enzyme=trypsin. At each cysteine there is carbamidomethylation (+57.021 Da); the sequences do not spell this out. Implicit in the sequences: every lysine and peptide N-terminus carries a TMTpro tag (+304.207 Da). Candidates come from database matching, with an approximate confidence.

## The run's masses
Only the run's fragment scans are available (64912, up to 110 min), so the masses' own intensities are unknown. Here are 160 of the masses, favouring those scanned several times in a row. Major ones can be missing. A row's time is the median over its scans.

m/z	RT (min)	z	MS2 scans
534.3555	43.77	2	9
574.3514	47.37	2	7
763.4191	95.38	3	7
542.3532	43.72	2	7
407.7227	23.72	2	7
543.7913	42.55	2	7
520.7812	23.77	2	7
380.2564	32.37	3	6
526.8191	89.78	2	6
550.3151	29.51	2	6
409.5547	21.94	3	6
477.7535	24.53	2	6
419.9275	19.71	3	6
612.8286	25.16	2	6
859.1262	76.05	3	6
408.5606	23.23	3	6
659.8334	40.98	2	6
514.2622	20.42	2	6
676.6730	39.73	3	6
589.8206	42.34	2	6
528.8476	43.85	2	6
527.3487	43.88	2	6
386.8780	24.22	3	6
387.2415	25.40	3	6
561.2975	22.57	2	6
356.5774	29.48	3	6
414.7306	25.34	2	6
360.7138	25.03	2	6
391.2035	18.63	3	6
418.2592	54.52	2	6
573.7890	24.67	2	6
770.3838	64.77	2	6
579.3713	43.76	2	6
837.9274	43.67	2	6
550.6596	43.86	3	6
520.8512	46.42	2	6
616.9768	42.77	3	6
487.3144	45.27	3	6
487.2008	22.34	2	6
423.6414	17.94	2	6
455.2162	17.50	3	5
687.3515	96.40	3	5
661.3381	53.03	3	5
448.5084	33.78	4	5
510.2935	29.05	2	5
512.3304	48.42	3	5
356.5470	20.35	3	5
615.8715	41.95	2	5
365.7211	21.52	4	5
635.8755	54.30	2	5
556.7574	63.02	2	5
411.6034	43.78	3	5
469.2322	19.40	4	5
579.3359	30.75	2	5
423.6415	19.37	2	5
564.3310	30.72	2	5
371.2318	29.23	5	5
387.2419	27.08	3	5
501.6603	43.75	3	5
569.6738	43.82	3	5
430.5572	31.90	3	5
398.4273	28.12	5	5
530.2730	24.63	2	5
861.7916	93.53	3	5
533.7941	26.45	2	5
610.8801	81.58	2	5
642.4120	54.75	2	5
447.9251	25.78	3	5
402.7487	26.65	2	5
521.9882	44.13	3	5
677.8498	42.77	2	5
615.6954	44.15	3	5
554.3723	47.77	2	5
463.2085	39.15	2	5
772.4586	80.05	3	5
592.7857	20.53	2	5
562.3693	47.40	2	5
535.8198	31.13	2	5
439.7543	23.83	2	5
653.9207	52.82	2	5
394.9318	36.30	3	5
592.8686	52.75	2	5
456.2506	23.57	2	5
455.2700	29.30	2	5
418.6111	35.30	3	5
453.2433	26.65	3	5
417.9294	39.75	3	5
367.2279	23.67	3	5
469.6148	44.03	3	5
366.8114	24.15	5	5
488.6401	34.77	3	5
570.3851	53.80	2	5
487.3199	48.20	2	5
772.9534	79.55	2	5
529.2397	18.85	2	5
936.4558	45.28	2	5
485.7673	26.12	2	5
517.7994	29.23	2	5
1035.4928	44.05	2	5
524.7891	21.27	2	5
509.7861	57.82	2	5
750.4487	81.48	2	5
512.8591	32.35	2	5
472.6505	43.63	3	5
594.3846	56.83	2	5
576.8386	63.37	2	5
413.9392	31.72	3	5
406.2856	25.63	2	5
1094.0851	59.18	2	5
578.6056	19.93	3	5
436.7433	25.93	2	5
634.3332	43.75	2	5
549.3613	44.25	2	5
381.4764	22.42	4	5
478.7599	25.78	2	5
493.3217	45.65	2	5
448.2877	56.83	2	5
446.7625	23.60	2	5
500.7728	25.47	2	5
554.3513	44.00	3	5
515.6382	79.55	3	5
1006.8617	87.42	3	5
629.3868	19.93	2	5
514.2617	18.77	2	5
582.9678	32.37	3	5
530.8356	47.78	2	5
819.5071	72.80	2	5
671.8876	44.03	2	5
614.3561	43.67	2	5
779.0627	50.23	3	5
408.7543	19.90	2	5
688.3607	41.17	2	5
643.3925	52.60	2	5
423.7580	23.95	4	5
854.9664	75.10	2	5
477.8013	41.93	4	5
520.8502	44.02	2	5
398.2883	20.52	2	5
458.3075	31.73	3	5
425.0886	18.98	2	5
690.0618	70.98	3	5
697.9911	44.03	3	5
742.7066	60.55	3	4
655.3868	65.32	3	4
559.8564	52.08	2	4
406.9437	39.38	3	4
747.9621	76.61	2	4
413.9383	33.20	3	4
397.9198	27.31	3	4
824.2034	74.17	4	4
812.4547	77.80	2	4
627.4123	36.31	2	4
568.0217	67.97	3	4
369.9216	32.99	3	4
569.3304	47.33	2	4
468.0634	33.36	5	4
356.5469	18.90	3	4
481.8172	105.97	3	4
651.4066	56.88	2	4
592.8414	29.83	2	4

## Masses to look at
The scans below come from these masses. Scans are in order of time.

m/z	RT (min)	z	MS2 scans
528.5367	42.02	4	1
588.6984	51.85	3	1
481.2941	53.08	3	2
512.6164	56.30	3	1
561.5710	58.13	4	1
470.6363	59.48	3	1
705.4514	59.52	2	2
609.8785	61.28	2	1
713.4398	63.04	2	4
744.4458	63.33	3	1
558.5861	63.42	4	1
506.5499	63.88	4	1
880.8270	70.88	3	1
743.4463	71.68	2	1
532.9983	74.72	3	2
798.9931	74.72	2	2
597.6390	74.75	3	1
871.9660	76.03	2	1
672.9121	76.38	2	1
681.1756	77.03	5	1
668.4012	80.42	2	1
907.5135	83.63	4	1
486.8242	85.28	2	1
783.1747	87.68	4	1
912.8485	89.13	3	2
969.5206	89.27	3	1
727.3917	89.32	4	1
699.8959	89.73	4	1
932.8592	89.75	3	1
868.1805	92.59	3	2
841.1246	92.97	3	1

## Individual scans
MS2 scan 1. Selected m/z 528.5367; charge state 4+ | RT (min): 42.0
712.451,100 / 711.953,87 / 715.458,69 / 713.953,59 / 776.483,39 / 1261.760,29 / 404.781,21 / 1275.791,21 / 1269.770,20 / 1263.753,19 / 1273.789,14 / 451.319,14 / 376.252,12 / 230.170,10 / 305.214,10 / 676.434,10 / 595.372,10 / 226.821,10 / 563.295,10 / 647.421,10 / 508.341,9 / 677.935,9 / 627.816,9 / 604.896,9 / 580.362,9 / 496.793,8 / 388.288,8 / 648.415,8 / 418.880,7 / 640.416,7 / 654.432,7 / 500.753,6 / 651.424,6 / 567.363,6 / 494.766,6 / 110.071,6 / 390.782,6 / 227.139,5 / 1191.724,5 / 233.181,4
Fragment ions: -
Peptide call: no peptide assigned

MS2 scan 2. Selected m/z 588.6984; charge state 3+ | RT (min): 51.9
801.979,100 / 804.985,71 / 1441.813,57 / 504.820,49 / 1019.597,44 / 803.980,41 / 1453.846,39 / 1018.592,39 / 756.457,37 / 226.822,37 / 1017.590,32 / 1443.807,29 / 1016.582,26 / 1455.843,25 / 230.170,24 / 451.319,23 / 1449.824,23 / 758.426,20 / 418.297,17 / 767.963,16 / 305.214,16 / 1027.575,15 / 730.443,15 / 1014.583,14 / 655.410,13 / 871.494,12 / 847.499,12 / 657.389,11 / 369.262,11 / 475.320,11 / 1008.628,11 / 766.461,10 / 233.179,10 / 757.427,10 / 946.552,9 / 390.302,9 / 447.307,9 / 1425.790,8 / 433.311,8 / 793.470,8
Fragment ions: 451.319 y1+ +K, 655.410 y3+ +GF, 756.457 y4+ +T, 1027.575 y7+ +GVD, 369.262 b1++ +K, 447.307 b3++ +GV, 1008.628 b4+ +D, 504.820 b4++, 657.389 b7++ +TGF, 433.311 y1-H2O+, 305.214 intact tag
Peptide call: KGVDTGFK
Confidence in the match: 0.99
Close rivals: n/a

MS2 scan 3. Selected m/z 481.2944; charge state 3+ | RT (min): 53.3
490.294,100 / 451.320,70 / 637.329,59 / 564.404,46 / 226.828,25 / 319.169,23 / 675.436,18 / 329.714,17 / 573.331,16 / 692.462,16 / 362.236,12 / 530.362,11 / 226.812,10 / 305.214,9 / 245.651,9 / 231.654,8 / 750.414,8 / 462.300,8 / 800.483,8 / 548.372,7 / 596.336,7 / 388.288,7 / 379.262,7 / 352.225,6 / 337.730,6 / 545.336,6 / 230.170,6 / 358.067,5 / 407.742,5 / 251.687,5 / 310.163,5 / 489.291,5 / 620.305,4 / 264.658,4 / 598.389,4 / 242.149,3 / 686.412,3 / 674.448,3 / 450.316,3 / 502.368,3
Fragment ions: 451.320 y1+ +K, 564.404 y2+ +L, 692.462 y3+ +Q, 362.236 b1+ +G, 490.294 b2+ +Q, 637.329 b3+ +M[Oxidation], 750.414 b4+ +I, 674.448 y3-H2O+, 675.436 y3-NH3+, 573.331 b3-CH4SO+, 620.305 b3-NH3+, 686.412 b4-CH4SO+, 462.300 a2+, 242.149 internal IQ, 305.214 intact tag
Peptide call: GQM[Oxidation]IQLK
Confidence in the match: 0.99
Close rivals: n/a

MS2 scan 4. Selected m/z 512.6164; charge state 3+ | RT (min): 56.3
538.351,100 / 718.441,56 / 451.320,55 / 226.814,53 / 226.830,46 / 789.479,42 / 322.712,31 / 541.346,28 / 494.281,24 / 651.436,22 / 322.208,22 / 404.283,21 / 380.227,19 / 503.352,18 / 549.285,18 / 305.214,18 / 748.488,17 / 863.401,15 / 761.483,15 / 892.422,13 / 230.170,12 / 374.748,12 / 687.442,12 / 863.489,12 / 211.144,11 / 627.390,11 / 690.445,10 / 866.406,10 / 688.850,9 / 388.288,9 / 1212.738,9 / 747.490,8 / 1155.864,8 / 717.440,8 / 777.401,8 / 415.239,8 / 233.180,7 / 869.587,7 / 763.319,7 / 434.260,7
Fragment ions: 322.712 y5++, 380.227 y6++ +D, 494.281 y8++ +ID, 434.260 b1+ +E, 549.285 b2+ +D, 777.401 b4+ +ID, 892.422 b5+ +D, 415.239 y3-NH3+, 627.390 y5-NH3+, 305.214 intact tag
Peptide call: EDIDDLVTRR
Confidence in the match: 0.90
Close rivals: n/a
Further peaks fit a co-eluting peptide: VVTGGAPISK (3+), giving 451.320 y1+, 503.352 b2+, 538.351 y2+, 651.436 y3+, 718.441 b5+, 748.488 y4+, 789.479 b6+

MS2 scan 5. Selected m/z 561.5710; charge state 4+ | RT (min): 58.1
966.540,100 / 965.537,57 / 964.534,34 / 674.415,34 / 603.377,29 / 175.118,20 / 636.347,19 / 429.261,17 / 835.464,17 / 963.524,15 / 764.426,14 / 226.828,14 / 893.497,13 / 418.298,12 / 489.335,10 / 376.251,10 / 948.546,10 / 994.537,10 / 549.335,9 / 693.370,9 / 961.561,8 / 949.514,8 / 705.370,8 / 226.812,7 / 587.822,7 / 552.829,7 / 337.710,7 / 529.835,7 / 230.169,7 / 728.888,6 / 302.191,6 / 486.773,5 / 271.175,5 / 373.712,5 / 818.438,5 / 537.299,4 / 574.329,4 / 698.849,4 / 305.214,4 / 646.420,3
Fragment ions: 175.118 y1+ +R, 429.261 y4++ +SYK, 486.773 y5++ +N[Deamidated], 537.299 y6++ +T, 587.822 y7++ +T, 636.347 y8++ +P, 693.370 y9++ +N, 728.888 y10++ +A, 376.251 b1+ +A, 489.335 b2+ +I, 603.377 b3+ +N, 674.415 b4+ +A, 646.420 a4+, 305.214 intact tag
Peptide call: AINALANPTTN[Deamidated]SYKR
Confidence in the match: 0.98
Close rivals: n/a

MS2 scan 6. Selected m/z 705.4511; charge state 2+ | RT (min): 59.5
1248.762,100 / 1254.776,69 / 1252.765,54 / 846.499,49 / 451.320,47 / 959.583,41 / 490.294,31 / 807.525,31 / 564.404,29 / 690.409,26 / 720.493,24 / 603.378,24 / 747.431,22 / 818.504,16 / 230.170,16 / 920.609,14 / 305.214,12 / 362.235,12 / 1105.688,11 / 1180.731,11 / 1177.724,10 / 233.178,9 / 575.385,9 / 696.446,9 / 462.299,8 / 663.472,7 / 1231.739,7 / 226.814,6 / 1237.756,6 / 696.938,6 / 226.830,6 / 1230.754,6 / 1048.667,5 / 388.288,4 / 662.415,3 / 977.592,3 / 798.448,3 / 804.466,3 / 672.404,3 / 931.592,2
Fragment ions: 451.320 y1+ +K, 564.404 y2+ +I, 663.472 y3+ +V, 720.493 y4+ +G, 807.525 y5+ +S, 920.609 y6+ +L, 1048.667 y7+ +Q, 362.235 b1+ +G, 490.294 b2+ +Q, 603.378 b3+ +L, 690.409 b4+ +S, 747.431 b5+ +G, 846.499 b6+ +V, 959.583 b7+ +I, 672.404 b4-H2O+, 462.299 a2+, 575.385 a3+, 662.415 a4+, 818.504 a6+, 931.592 a7+, 696.446 precursor-H2O++, 696.938 precursor-NH3++, 305.214 intact tag
Peptide call: GQLSGVIK
Confidence in the match: 0.99
Close rivals: n/a

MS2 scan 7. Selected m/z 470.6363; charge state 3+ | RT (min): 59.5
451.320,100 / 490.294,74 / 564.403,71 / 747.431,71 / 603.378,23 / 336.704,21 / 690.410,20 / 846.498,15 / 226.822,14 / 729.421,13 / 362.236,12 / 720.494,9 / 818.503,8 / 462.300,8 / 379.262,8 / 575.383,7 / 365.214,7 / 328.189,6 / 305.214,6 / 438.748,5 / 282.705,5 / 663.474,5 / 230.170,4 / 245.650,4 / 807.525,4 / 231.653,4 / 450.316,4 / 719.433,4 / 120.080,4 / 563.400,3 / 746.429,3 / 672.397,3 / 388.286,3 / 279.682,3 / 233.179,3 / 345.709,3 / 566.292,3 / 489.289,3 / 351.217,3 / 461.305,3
Same neutral mass as scan 6, at another charge and at about the same time. Shared peaks include scan 6's b4+, b5+, b6+, y1+, y2+, y3+, y4+ and y5+.
Fragment ions: 451.320 y1+ +K, 564.403 y2+ +I, 282.705 y2++, 663.474 y3+ +V, 720.494 y4+ +G, 807.525 y5+ +S, 362.236 b1+ +G, 490.294 b2+ +Q, 603.378 b3+ +L, 690.410 b4+ +S, 747.431 b5+ +G, 846.498 b6+ +V, 672.397 b4-H2O+, 729.421 b5-H2O+, 462.300 a2+, 575.383 a3+, 719.433 a5+, 818.503 a6+, 305.214 intact tag
Peptide call: GQLSGVIK
Confidence in the match: 0.99
Close rivals: n/a

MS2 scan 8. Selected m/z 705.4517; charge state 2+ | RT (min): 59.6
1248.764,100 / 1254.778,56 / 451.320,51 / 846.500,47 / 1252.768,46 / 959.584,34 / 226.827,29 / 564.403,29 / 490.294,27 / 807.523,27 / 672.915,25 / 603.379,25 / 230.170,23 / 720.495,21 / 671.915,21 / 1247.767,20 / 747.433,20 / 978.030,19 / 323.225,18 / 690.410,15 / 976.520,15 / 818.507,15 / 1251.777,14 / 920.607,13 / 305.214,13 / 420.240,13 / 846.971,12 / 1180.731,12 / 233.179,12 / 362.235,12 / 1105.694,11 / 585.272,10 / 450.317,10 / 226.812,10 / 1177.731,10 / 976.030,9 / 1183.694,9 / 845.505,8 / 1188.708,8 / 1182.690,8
Same precursor as scan 6 and at about the same time. The peaks in common include scan 6's b5+, b6+, b7+, y1+, y2+, y4+, y5+ and y6+.
Fragment ions: 451.320 y1+ +K, 564.403 y2+ +I, 720.495 y4+ +GV, 807.523 y5+ +S, 920.607 y6+ +L, 362.235 b1+ +G, 490.294 b2+ +Q, 603.379 b3+ +L, 690.410 b4+ +S, 747.433 b5+ +G, 846.500 b6+ +V, 959.584 b7+ +I, 818.507 a6+, 305.214 intact tag
Peptide call: GQLSGVIK
Confidence in the match: 0.99
Close rivals: n/a

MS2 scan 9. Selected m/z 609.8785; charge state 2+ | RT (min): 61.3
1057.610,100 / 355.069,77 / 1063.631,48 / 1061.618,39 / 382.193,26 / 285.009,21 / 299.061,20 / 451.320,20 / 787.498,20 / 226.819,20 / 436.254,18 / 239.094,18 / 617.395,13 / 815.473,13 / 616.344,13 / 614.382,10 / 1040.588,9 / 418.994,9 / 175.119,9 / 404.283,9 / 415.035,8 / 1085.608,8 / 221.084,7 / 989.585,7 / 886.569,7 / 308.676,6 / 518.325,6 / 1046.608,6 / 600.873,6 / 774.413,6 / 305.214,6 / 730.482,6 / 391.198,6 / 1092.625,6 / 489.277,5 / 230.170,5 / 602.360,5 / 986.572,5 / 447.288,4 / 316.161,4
Fragment ions: 175.119 y1+ +R, 489.277 y5+, 602.360 y6+ +L, 815.473 y8+ +NV, 404.283 b1+ +V, 518.325 b2+ +N, 617.395 b3+ +V, 730.482 b4+ +L, 787.498 b5+ +G, 886.569 b6+ +V, 316.161 y3-NH3+, 600.873 precursor-H2O++, 305.214 intact tag
Peptide call: VNVLGVASR
Confidence in the match: 0.99
Close rivals: n/a

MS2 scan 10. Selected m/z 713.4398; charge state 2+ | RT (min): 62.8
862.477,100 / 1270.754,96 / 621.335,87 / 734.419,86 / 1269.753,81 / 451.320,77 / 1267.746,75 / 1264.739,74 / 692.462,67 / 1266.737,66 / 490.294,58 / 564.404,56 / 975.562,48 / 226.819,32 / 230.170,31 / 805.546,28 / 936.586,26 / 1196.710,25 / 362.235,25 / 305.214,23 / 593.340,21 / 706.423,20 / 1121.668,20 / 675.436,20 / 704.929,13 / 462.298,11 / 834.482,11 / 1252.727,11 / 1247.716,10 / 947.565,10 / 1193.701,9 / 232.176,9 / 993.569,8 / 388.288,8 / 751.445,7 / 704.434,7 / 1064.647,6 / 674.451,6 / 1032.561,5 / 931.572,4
Compared with scan 3, this peptide measures about 16.00 Da lighter. The peaks in common include that scan's b1+, b2+, y1+, y2+ and y3+. Shifted by that mass: that scan's b3+ to 621.335, b4+ to 734.419.
Fragment ions: 451.320 y1+ +K, 564.404 y2+ +L, 692.462 y3+ +Q, 805.546 y4+ +I, 936.586 y5+ +M, 1064.647 y6+ +Q, 362.235 b1+ +G, 490.294 b2+ +Q, 621.335 b3+ +M, 734.419 b4+ +I, 862.477 b5+ +Q, 975.562 b6+ +L, 674.451 y3-H2O+, 675.436 y3-NH3+, 462.298 a2+, 593.340 a3+, 706.423 a4+, 834.482 a5+, 947.565 a6+, 704.434 precursor-H2O++, 704.929 precursor-NH3++, 305.214 intact tag
Peptide call: GQMIQLK
Confidence in the match: 0.99
Close rivals: n/a

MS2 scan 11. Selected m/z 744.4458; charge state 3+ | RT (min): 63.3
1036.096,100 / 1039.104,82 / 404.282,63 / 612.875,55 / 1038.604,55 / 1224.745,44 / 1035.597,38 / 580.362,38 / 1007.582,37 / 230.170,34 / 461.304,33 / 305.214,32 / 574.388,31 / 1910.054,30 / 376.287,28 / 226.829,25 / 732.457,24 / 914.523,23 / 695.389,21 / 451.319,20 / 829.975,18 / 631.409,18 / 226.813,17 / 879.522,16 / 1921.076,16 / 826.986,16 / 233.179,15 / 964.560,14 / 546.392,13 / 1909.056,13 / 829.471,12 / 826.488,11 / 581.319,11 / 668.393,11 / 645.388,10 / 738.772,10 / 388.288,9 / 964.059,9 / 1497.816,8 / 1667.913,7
Fragment ions: 451.319 y1+ +K, 580.362 y2+ +E, 695.389 y3+ +D, 1224.745 y5+ +PK, 612.875 y5++, 829.471 y9++, 914.523 y11++ +GI, 404.282 b1+ +V, 461.304 b2+ +G, 574.388 b3+ +I, 631.409 b4+ +G, 732.457 b5+ +T, 879.522 b6+ +F, 1007.582 b7+ +Q, 826.488 b10++ +PKD, 668.393 y6-NH3++, 376.287 a1+, 546.392 a3+, 738.772 precursor-NH3+++, 645.388 internal PKD, 305.214 intact tag, 826.986 b10++ isotope, 829.975 y9++ isotope
Peptide call: VGIGTFQPKDEK
Confidence in the match: 0.99
Close rivals: n/a

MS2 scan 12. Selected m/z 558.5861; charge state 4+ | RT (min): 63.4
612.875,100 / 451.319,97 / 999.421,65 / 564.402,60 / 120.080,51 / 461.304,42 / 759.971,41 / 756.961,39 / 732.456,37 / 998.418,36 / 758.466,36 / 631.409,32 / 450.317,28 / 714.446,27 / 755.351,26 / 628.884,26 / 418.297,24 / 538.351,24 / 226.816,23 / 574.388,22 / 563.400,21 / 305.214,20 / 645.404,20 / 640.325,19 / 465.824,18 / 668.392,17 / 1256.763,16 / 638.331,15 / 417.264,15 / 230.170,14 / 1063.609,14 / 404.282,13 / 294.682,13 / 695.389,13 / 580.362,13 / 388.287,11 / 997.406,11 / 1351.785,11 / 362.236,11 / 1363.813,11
Same neutral mass as scan 11, in a different charge state and at about the same time. The peaks in common include scan 11's b2+, b3+, b4+, b5+, y1+, y2+, y3+ and y5++.
Fragment ions: 451.319 y1+ +K, 580.362 y2+ +E, 695.389 y3+ +D, 612.875 y5++ +PK, 404.282 b1+ +V, 461.304 b2+ +G, 574.388 b3+ +I, 631.409 b4+ +G, 732.456 b5+ +T, 668.392 y6-NH3++, 714.446 b5-H2O+, 759.971 b9-H2O++, 120.080 imm(F), 305.214 intact tag
Peptide call: VGIGTFQPKDEK
Confidence in the match: 0.99
Close rivals: n/a

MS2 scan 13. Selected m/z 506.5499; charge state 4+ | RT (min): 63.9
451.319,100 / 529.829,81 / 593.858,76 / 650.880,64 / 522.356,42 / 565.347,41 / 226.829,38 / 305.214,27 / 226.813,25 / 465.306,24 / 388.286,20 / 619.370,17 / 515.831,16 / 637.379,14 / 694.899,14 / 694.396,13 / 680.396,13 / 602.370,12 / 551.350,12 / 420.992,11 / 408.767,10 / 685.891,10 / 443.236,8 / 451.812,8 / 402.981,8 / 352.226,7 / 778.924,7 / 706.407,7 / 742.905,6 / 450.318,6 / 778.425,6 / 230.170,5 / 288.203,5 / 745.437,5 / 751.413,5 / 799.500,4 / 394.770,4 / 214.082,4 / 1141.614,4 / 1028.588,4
Fragment ions: 451.319 y1+ +K, 522.356 y2+ +A, 352.226 b3++ +LRE, 408.767 b4++ +L, 465.306 b5++ +I, 529.829 b6++ +E, 565.347 b7++ +A, 593.858 b8++ +G, 650.880 b9++ +N, 694.396 b10++ +S, 751.413 b11++ +N, 619.370 y3-NH3+, 706.407 y4-NH3+, 799.500 b4-NH3+, 742.905 b11-NH3++, 778.425 b12-NH3++, 305.214 intact tag, 694.899 b10++ isotope, 778.924 b12-NH3++ isotope
Peptide call: LRELIEAGNSNAK
Confidence in the match: 0.99
Close rivals: n/a

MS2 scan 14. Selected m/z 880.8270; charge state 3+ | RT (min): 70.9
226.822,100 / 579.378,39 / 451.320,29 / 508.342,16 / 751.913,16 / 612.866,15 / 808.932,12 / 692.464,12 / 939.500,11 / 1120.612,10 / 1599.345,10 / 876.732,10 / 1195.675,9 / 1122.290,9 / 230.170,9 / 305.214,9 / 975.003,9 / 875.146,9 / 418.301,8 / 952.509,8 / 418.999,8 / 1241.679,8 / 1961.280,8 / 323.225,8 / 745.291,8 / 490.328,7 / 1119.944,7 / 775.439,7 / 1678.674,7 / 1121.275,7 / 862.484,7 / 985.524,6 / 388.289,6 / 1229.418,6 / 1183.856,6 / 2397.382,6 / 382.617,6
Fragment ions: 451.320 y1+ +K, 508.342 y2+ +G, 579.378 y3+ +A, 692.464 y4+ +I, 490.328 b3++ +KEL, 612.866 b5++ +MN, 751.913 b7++ +YN[Deamidated], 808.932 b8++ +N, 939.500 b10++ +FN, 975.003 b11++ +A, 875.146 precursor-NH3+++, 305.214 intact tag
Peptide call: KELMNYN[Deamidated]NFNAIAGK
Confidence in the match: 0.90
Close rivals: n/a

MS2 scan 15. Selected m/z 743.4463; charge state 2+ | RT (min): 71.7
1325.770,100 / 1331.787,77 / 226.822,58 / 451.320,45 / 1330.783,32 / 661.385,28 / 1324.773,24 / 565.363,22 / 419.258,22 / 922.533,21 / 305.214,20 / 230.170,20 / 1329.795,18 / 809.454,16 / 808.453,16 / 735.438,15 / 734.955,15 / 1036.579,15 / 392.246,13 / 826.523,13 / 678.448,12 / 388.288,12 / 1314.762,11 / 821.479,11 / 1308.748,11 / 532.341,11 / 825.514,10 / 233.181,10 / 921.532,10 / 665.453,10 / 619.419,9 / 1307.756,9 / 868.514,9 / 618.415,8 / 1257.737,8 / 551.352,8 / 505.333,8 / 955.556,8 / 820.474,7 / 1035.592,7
Fragment ions: 451.320 y1+ +K, 565.363 y2+ +N, 678.448 y3+ +L, 825.514 y4+ +F, 419.258 b1+ +N, 532.341 b2+ +L, 661.385 b3+ +E, 808.453 b4+ +F, 921.532 b5+ +L, 305.214 intact tag, 809.454 b4+ isotope
Peptide call: NLEFLNK
Confidence in the match: 0.99
Close rivals: n/a

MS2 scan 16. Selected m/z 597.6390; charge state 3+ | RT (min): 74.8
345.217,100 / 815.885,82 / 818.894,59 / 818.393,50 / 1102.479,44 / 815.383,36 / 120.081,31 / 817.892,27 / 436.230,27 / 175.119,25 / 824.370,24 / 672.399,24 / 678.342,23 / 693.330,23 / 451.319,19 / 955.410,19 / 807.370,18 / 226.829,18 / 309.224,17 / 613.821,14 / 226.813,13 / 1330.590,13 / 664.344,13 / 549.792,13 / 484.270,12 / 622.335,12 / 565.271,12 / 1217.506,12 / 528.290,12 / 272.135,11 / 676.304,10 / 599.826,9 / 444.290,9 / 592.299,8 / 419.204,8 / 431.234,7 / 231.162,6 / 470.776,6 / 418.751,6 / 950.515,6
Fragment ions: 175.119 y1+ +R, 436.230 y3+ +FN, 565.271 y4+ +E, 693.330 y5+ +Q, 824.370 y6+ +M, 955.410 y7+ +M, 1102.479 y8+ +F, 1217.506 y9+ +D, 1330.590 y10+ +L, 231.162 b1++ +R, 345.217 b3++ +LD, 418.751 b4++ +F, 484.270 b5++ +M, 549.792 b6++ +M, 613.821 b7++ +Q, 678.342 b8++ +E, 272.135 y2-NH3+, 419.204 y3-NH3+, 676.304 y5-NH3+, 672.399 b3-NH3+, 950.515 b5-NH3+, 120.081 imm(F)
Peptide call: RLDFMMQEFNR
Confidence in the match: 0.99
Close rivals: n/a

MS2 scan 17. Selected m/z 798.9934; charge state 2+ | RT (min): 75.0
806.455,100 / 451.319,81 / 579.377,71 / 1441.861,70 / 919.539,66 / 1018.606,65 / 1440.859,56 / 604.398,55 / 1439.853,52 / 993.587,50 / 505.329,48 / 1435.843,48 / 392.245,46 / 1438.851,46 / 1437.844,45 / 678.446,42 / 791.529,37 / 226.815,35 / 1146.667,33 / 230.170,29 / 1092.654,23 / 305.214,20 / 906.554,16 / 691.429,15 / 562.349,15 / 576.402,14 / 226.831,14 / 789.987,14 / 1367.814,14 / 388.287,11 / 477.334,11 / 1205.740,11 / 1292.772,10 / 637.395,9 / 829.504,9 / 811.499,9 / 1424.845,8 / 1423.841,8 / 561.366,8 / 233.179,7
Fragment ions: 451.319 y1+ +K, 579.377 y2+ +Q, 678.446 y3+ +V, 791.529 y4+ +L, 906.554 y5+ +D, 993.587 y6+ +S, 1092.654 y7+ +V, 1205.740 y8+ +L, 392.245 b1+ +S, 505.329 b2+ +L, 604.398 b3+ +V, 691.429 b4+ +S, 806.455 b5+ +D, 919.539 b6+ +L, 1018.606 b7+ +V, 1146.667 b8+ +Q, 561.366 y2-H2O+, 562.349 y2-NH3+, 477.334 a2+, 576.402 a3+, 789.987 precursor-H2O++, 305.214 intact tag
Peptide call: SLVSDLVQK
Confidence in the match: 0.99
Close rivals: n/a

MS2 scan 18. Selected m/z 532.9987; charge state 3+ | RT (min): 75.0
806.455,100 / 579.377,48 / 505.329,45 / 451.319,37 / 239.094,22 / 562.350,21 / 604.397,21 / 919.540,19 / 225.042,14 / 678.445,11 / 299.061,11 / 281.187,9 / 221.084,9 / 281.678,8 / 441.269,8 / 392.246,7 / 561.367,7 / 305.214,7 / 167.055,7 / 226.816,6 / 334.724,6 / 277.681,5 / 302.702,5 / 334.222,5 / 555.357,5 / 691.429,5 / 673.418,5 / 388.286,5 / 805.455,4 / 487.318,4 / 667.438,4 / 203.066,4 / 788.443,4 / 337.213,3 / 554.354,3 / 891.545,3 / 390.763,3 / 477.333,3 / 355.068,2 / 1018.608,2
The same neutral mass as scan 17, at another charge and at about the same time. Recurring here: scan 17's b3+, b4+, b5+, b6+, b7+, y1+, y2+ and y3+.
Fragment ions: 451.319 y1+ +K, 579.377 y2+ +Q, 678.445 y3+ +V, 392.246 b1+ +S, 505.329 b2+ +L, 604.397 b3+ +V, 691.429 b4+ +S, 806.455 b5+ +D, 919.540 b6+ +L, 1018.608 b7+ +V, 561.367 y2-H2O+, 562.350 y2-NH3+, 281.678 y2-NH3++, 487.318 b2-H2O+, 673.418 b4-H2O+, 788.443 b5-H2O+, 477.333 a2+, 891.545 a6+, 203.066 internal SD, 305.214 intact tag
Peptide call: SLVSDLVQK
Confidence in the match: 0.99
Close rivals: n/a

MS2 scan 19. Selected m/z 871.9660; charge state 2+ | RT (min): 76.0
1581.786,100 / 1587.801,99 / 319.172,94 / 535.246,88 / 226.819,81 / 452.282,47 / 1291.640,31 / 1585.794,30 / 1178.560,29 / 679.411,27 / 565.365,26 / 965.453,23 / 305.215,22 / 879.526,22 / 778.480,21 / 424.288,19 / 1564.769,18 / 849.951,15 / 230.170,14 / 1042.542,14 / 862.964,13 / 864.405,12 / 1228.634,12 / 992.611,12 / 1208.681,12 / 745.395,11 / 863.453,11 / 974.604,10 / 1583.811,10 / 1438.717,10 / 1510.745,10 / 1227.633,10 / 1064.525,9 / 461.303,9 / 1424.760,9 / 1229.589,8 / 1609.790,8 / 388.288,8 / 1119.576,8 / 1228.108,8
Fragment ions: 319.172 y3+ +SGR, 535.246 y5+ +TD, 864.405 y8+ +LTD, 965.453 y9+ +T, 1064.525 y10+ +V, 1178.560 y11+ +N, 1291.640 y12+ +L, 452.282 b1+ +F, 565.365 b2+ +L, 679.411 b3+ +N, 778.480 b4+ +V, 879.526 b5+ +T, 992.611 b6+ +L, 1208.681 b8+ +TD, 1424.760 b10+ +TD, 974.604 b6-H2O+, 424.288 a1+, 862.964 precursor-H2O++, 863.453 precursor-NH3++, 305.215 intact tag
Peptide call: FLNVTLTDTDSGR
Confidence in the match: 0.99
Close rivals: n/a

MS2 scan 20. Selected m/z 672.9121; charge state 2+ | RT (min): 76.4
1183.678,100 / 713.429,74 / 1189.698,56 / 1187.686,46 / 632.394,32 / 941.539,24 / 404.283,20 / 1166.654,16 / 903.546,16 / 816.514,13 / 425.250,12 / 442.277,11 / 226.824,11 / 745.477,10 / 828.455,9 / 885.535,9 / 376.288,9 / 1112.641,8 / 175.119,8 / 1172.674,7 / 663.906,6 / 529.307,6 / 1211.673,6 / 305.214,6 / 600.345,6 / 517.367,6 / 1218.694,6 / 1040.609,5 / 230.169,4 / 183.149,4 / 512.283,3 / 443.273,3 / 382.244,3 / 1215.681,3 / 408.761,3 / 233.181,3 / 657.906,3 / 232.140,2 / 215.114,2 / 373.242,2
Fragment ions: 175.119 y1+ +R, 232.140 y2+ +G, 442.277 y4+ +PI, 529.307 y5+ +S, 600.345 y6+ +A, 713.429 y7+ +L, 828.455 y8+ +D, 941.539 y9+ +L, 404.283 b1+ +V, 517.367 b2+ +L, 632.394 b3+ +D, 745.477 b4+ +L, 816.514 b5+ +A, 903.546 b6+ +S, 215.114 y2-NH3+, 425.250 y4-NH3+, 512.283 y5-NH3+, 885.535 b6-H2O+, 376.288 a1+, 663.906 precursor-H2O++, 305.214 intact tag
Peptide call: VLDLASPIGR
Confidence in the match: 0.99
Close rivals: n/a

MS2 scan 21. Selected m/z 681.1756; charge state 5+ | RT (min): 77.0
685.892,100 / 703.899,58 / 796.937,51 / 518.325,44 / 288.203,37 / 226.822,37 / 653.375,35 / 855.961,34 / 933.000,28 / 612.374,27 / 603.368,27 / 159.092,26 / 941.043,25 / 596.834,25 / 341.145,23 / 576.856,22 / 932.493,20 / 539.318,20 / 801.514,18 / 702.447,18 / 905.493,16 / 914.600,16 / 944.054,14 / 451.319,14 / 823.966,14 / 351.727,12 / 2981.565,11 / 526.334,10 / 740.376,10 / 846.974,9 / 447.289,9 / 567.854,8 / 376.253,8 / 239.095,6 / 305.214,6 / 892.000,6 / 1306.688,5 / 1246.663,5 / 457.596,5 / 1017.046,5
Fragment ions: 288.203 y2+ +LR, 539.318 y6++, 596.834 y7++ +D, 653.375 y8++ +I, 703.899 y9++ +T, 796.937 y10++ +W, 932.493 y13++ +GDV, 376.253 b1+ +A, 447.289 b2+ +A, 518.325 b3+ +A, 702.447 b5+ +IA, 801.514 b6+ +V, 914.600 b7+ +I, 526.334 b8++ +H, 576.856 b9++ +T, 612.374 b10++ +A, 685.892 b11++ +M[Oxidation], 855.961 b15++, 905.493 b16++ +V, 567.854 b9-H2O++, 603.368 b10-H2O++, 341.145 internal PAGD, 159.092 imm(W), 305.214 intact tag, 933.000 y13++ isotope
Peptide call: AAAIAVIHTAM[Oxidation]PAGDVWTIDQNKDLR
Confidence in the match: 0.99
Close rivals: n/a

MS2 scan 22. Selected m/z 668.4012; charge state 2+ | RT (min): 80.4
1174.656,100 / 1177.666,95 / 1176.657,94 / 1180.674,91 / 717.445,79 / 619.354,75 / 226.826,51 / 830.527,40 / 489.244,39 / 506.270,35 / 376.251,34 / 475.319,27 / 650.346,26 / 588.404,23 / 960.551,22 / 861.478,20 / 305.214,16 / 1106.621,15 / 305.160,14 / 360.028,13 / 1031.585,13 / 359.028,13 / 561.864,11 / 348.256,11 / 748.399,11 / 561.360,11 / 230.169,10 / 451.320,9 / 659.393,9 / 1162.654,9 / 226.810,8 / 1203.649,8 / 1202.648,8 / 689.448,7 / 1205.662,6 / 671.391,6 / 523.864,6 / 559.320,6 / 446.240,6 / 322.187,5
Fragment ions: 322.187 y2+ +FR, 506.270 y4+ +PS, 619.354 y5+ +I, 748.399 y6+ +E, 861.478 y7+ +L, 960.551 y8+ +V, 376.251 b1+ +A, 475.319 b2+ +V, 588.404 b3+ +L, 717.445 b4+ +E, 830.527 b5+ +I, 305.160 y2-NH3+, 489.244 y4-NH3+, 348.256 a1+, 689.448 a4+, 659.393 precursor-H2O++, 305.214 intact tag
Peptide call: AVLEIPSFR
Confidence in the match: 0.99
Close rivals: n/a

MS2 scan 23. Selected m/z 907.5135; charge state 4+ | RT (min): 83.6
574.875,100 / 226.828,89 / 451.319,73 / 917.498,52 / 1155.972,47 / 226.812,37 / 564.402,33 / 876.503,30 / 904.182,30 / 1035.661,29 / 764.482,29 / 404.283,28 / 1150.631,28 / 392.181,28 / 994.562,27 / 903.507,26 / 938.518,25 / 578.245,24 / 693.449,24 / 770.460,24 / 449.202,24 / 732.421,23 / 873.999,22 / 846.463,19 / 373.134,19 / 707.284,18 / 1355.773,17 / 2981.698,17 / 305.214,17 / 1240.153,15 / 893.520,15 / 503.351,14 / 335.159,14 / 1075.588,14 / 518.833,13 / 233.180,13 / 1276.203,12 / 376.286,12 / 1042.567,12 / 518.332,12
Fragment ions: 451.319 y1+ +K, 1035.661 y6+, 518.332 y6++, 574.875 y7++ +I, 770.460 y10++ +YLD, 876.503 y12++ +PD, 1355.773 y18++, 904.182 y18+++, 404.283 b1+ +V, 503.351 b2+ +V, 732.421 b4+ +ND, 846.463 b5+ +N, 917.498 b6+ +A, 873.999 b11++, 938.518 b12++ +E, 1240.153 b17++, 376.286 a1+, 392.181 internal DYL, 305.214 intact tag, 518.833 y6++ isotope
Peptide call: VVNDNAPQTAKEPDYLDIPAFLRK
Confidence in the match: 0.90
Close rivals: n/a

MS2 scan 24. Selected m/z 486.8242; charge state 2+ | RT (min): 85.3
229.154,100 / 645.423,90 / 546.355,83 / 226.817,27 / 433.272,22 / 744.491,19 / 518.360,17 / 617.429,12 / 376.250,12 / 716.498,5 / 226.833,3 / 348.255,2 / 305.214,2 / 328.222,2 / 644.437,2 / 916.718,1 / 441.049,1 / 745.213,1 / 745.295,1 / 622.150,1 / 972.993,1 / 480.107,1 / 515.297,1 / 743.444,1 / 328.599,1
Fragment ions: 229.154 y2+ +PL, 328.222 y3+ +V, 376.250 b1+ +A, 433.272 b2+ +G, 546.355 b3+ +L, 645.423 b4+ +V, 744.491 b5+ +V, 348.255 a1+, 518.360 a3+, 617.429 a4+, 716.498 a5+, 305.214 intact tag
Peptide call: AGLVVPL
Confidence in the match: 0.95
Close rivals: n/a

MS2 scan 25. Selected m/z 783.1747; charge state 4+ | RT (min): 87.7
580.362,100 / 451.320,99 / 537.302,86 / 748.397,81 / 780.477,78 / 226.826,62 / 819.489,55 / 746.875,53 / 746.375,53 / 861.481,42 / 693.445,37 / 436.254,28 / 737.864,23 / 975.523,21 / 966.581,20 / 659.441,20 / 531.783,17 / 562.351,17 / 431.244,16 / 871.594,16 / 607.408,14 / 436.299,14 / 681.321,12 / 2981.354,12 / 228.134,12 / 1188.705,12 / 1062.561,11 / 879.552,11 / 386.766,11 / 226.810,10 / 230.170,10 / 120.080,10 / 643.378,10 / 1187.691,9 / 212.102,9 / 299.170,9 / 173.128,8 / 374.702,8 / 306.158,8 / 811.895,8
Fragment ions: 451.320 y1+ +K, 580.362 y2+ +E, 693.445 y3+ +L, 780.477 y4+ +S, 879.552 y5+ +V, 966.581 y6+ +S, 436.254 b1+ +M, 537.302 b2+ +T, 748.397 b4+ +PN, 861.481 b5+ +L, 975.523 b6+ +N, 1062.561 b7+ +S, 562.351 y2-H2O+, 212.102 internal PN, 228.134 internal NL, 299.170 internal ANL, 120.080 imm(F)
Peptide call: MTPNLNSSDNLFVANLQSVSLEK
Confidence in the match: 0.99
Close rivals: n/a
Further peaks fit a co-eluting peptide: GALLLVSDNPMIPDGVK (3+), giving 607.408 y3+, 659.441 b4+, 819.489 y5+, 871.594 b6+, 1187.691 b9+

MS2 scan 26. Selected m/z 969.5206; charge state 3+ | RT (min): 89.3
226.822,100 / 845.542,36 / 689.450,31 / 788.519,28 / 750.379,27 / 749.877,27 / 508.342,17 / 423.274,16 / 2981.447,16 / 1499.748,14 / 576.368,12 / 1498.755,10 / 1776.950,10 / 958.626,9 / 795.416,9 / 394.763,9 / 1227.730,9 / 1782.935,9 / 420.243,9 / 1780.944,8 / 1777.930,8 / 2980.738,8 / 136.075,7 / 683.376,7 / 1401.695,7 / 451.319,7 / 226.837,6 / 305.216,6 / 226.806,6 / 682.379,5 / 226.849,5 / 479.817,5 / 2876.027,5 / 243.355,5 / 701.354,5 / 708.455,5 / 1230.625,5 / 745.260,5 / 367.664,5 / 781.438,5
Fragment ions: 451.319 y1+ +K, 508.342 y2+ +G, 795.416 y5+ +GDD, 1401.695 y10+, 701.354 y10++, 1498.755 y11+ +P, 749.877 y11++, 576.368 b3+ +GTL, 689.450 b4+ +L, 788.519 b5+ +V, 845.542 b6+ +G, 958.626 b7+ +L, 1227.730 b10-H2O+, 136.075 imm(Y), 305.216 intact tag, 750.379 y11++ isotope, 1499.748 y11+ isotope
Peptide call: GTLLVGLEGTYPPFSFQGDDGK
Confidence in the match: 0.90
Close rivals: n/a

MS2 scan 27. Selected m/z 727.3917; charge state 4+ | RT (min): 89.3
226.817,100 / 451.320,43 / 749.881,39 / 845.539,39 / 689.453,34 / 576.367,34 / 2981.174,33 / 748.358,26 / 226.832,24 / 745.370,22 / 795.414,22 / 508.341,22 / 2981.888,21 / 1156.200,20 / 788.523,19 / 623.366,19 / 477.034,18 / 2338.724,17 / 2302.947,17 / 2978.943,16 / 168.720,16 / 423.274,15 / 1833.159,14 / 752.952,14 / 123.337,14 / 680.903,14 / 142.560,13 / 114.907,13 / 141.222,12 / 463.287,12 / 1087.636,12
The same neutral mass as scan 26, in a different charge state and at about the same time. The peaks in common include that scan's b3+, b4+, b5+, b6+, y1+, y2+, y5+ and y11++.
Fragment ions: 451.320 y1+ +K, 508.341 y2+ +G, 623.366 y3+ +D, 795.414 y5+ +GD, 749.881 y11++, 463.287 b2+ +GT, 576.367 b3+ +L, 689.453 b4+ +L, 788.523 b5+ +V, 845.539 b6+ +G
Peptide call: GTLLVGLEGTYPPFSFQGDDGK
Confidence in the match: 0.90
Close rivals: n/a

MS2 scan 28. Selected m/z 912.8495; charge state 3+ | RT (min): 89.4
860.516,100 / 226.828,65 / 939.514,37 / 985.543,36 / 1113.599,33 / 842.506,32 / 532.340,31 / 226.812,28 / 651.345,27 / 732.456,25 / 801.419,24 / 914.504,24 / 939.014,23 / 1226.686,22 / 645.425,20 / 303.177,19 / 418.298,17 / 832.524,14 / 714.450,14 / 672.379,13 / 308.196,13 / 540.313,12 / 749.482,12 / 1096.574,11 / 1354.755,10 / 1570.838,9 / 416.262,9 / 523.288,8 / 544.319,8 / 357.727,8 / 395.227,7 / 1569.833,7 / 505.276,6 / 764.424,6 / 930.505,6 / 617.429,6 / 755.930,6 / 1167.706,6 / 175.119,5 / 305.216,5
Fragment ions: 175.119 y1+ +R, 303.177 y3+ +GA, 416.262 y4+ +I, 544.319 y5+ +Q, 672.379 y6+ +Q, 801.419 y7+ +E, 914.504 y8+ +L, 985.543 y9+ +A, 1113.599 y10+ +Q, 1226.686 y11+ +I, 1354.755 y12+ +Q, 1569.833 y14+ +SQ, 939.014 y17++ +PPL, 418.298 b1+ +L, 532.340 b2+ +N, 645.425 b3+ +I, 732.456 b4+ +S, 860.516 b5+ +Q, 1167.706 b8+ +PPL, 1096.574 y10-NH3+, 930.505 y17-NH3++, 714.450 b4-H2O+, 842.506 b5-H2O+, 617.429 a3+, 832.524 a5+, 308.196 internal PPL, 395.227 internal PPLS, 523.288 internal PPLSQ, 651.345 internal PPLSQQ, 305.216 intact tag, 939.514 y17++ isotope, 1570.838 y14+ isotope
Peptide call: LNISQPPLSQQIQALEQQIGAR
Confidence in the match: 0.99
Close rivals: n/a

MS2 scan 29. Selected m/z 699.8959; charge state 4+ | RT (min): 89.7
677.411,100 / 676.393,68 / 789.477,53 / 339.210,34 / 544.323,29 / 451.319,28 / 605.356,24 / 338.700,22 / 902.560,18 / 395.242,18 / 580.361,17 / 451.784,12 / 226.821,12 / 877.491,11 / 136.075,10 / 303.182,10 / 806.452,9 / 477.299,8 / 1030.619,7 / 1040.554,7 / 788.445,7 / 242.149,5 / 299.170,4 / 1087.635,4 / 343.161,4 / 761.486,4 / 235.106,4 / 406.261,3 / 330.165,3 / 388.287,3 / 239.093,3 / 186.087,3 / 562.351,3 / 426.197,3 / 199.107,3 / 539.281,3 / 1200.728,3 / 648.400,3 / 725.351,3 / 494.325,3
Fragment ions: 451.319 y1+ +K, 580.361 y2+ +E, 677.411 y3+ +P, 339.210 y3++, 806.452 y4+ +E, 877.491 y5+ +A, 1040.554 y6+ +Y, 406.261 b1+ +T, 477.299 b2+ +A, 605.356 b3+ +Q, 676.393 b4+ +A, 789.477 b5+ +L, 902.560 b6+ +L, 1030.619 b7+ +Q, 1087.635 b8+ +G, 1200.728 b9+ +L, 562.351 y2-H2O+, 788.445 y4-H2O+, 648.400 a4+, 761.486 a5+, 186.087 internal QG, 235.106 internal YA, 242.149 internal LQ, 299.170 internal LQG, 330.165 internal LDT, 343.161 internal GGLD, 136.075 imm(Y)
Peptide call: TAQALLQGLGGLDTLYAEPEK
Confidence in the match: 0.99
Close rivals: n/a

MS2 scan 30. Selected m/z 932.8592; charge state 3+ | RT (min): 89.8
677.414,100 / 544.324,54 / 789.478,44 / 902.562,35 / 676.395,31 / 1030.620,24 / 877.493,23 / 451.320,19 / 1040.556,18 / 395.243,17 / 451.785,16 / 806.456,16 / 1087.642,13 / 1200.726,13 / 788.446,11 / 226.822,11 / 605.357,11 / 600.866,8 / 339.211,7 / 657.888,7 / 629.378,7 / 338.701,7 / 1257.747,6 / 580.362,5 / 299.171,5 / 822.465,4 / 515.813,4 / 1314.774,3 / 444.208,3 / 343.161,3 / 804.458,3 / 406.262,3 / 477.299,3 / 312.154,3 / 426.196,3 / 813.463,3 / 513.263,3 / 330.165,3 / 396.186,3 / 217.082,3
Same neutral mass as scan 29, at another charge and at about the same time. Recurring here: that scan's b9+, y1+, y2+, y3+, y3++, y4+, y5+ and y6+.
Fragment ions: 451.320 y1+ +K, 580.362 y2+ +E, 677.414 y3+ +P, 339.211 y3++, 806.456 y4+ +E, 877.493 y5+ +A, 1040.556 y6+ +Y, 406.262 b1+ +T, 477.299 b2+ +A, 605.357 b3+ +Q, 676.395 b4+ +A, 789.478 b5+ +L, 902.562 b6+ +L, 1030.620 b7+ +Q, 1087.642 b8+ +G, 1200.726 b9+ +L, 1257.747 b10+ +G, 1314.774 b11+ +G, 788.446 y4-H2O+, 217.082 internal DT, 299.171 internal LQG, 312.154 internal LDT-H2O, 330.165 internal LDT, 343.161 internal GGLD
Peptide call: TAQALLQGLGGLDTLYAEPEK
Confidence in the match: 0.99
Close rivals: n/a

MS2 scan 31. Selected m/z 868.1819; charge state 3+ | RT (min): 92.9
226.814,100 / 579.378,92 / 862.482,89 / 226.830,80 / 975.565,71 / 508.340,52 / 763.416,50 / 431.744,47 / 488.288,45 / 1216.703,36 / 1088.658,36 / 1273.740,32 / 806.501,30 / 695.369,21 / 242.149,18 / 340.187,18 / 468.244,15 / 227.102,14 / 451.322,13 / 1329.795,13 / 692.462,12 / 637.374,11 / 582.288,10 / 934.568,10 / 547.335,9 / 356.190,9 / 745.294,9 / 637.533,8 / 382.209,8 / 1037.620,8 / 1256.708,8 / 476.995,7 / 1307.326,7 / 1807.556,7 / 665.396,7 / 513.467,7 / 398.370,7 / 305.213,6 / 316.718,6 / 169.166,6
Fragment ions: 451.322 y1+ +K, 508.340 y2+ +G, 579.378 y3+ +A, 692.462 y4+ +I, 806.501 y5+ +N, 934.568 y6+ +Q, 1273.740 y9+ +PEL, 637.374 y9++, 547.335 b2+ +EI, 763.416 b4+ +SE, 862.482 b5+ +V, 975.565 b6+ +L, 1088.658 b7+ +L, 1216.703 b8+ +Q, 1329.795 b9+ +L, 1256.708 y9-NH3+, 227.102 internal PE, 242.149 internal LQ, 340.187 internal LPE, 356.190 internal LQN, 468.244 internal QLPE, 582.288 internal PELQN, 695.369 internal PELQNI, 305.213 intact tag
Peptide call: EISEVLLQLPELQNIAGK
Confidence in the match: 0.98
Close rivals: n/a

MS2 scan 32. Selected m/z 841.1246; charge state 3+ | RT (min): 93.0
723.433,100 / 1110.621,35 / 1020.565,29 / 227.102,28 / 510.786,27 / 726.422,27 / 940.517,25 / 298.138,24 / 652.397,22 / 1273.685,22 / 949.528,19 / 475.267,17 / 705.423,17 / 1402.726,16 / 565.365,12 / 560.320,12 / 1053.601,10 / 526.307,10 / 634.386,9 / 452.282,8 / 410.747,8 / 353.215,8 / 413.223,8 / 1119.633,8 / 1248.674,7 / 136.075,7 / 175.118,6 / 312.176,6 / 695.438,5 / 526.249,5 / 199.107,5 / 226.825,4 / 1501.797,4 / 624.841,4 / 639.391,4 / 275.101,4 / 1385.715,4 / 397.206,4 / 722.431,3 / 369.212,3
Fragment ions: 175.118 y1+ +R, 312.176 y2+ +H, 413.223 y3+ +T, 526.307 y4+ +L, 639.391 y5+ +I, 726.422 y6+ +S, 940.517 y8+ +VD, 1053.601 y9+ +L, 1110.621 y10+ +G, 1273.685 y11+ +Y, 1402.726 y12+ +E, 1501.797 y13+ +V, 452.282 b1+ +F, 565.365 b2+ +L, 652.397 b3+ +S, 723.433 b4+ +A, 949.528 b6+ +PE, 1020.565 b7+ +A, 1119.633 b8+ +V, 1248.674 b9+ +E, 634.386 b3-H2O+, 705.423 b4-H2O+, 695.438 a4+, 199.107 internal PE-CO, 227.102 internal PE, 298.138 internal APE, 369.212 internal LSAP, 397.206 internal PEAV, 526.249 internal PEAVE, 136.075 imm(Y)
Peptide call: FLSAPEAVEYGLVDSILTHR
Confidence in the match: 0.99
Close rivals: n/a

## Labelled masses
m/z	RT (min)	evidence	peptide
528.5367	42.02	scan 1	not assigned
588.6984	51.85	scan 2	KGVDTGFK
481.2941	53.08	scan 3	GQM[Oxidation]IQLK
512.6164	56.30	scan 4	EDIDDLVTRR
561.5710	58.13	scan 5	AINALANPTTN[Deamidated]SYKR
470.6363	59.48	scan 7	GQLSGVIK
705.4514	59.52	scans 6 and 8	GQLSGVIK
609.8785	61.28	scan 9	VNVLGVASR
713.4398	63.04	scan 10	GQMIQLK
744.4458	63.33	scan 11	VGIGTFQPKDEK
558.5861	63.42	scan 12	VGIGTFQPKDEK
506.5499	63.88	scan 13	LRELIEAGNSNAK
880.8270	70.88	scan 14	KELMNYN[Deamidated]NFNAIAGK
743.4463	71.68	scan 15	NLEFLNK
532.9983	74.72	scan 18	SLVSDLVQK
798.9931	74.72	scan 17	SLVSDLVQK
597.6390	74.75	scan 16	RLDFMMQEFNR
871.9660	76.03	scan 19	FLNVTLTDTDSGR
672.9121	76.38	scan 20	VLDLASPIGR
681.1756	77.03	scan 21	AAAIAVIHTAM[Oxidation]PAGDVWTIDQNKDLR
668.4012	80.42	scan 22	AVLEIPSFR
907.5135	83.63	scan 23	VVNDNAPQTAKEPDYLDIPAFLRK
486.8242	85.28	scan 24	AGLVVPL
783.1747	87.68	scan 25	MTPNLNSSDNLFVANLQSVSLEK
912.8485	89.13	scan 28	LNISQPPLSQQIQALEQQIGAR
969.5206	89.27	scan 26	GTLLVGLEGTYPPFSFQGDDGK
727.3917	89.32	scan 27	GTLLVGLEGTYPPFSFQGDDGK
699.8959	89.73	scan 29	TAQALLQGLGGLDTLYAEPEK
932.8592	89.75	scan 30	TAQALLQGLGGLDTLYAEPEK
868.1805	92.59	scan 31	EISEVLLQLPELQNIAGK
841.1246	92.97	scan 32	FLSAPEAVEYGLVDSILTHR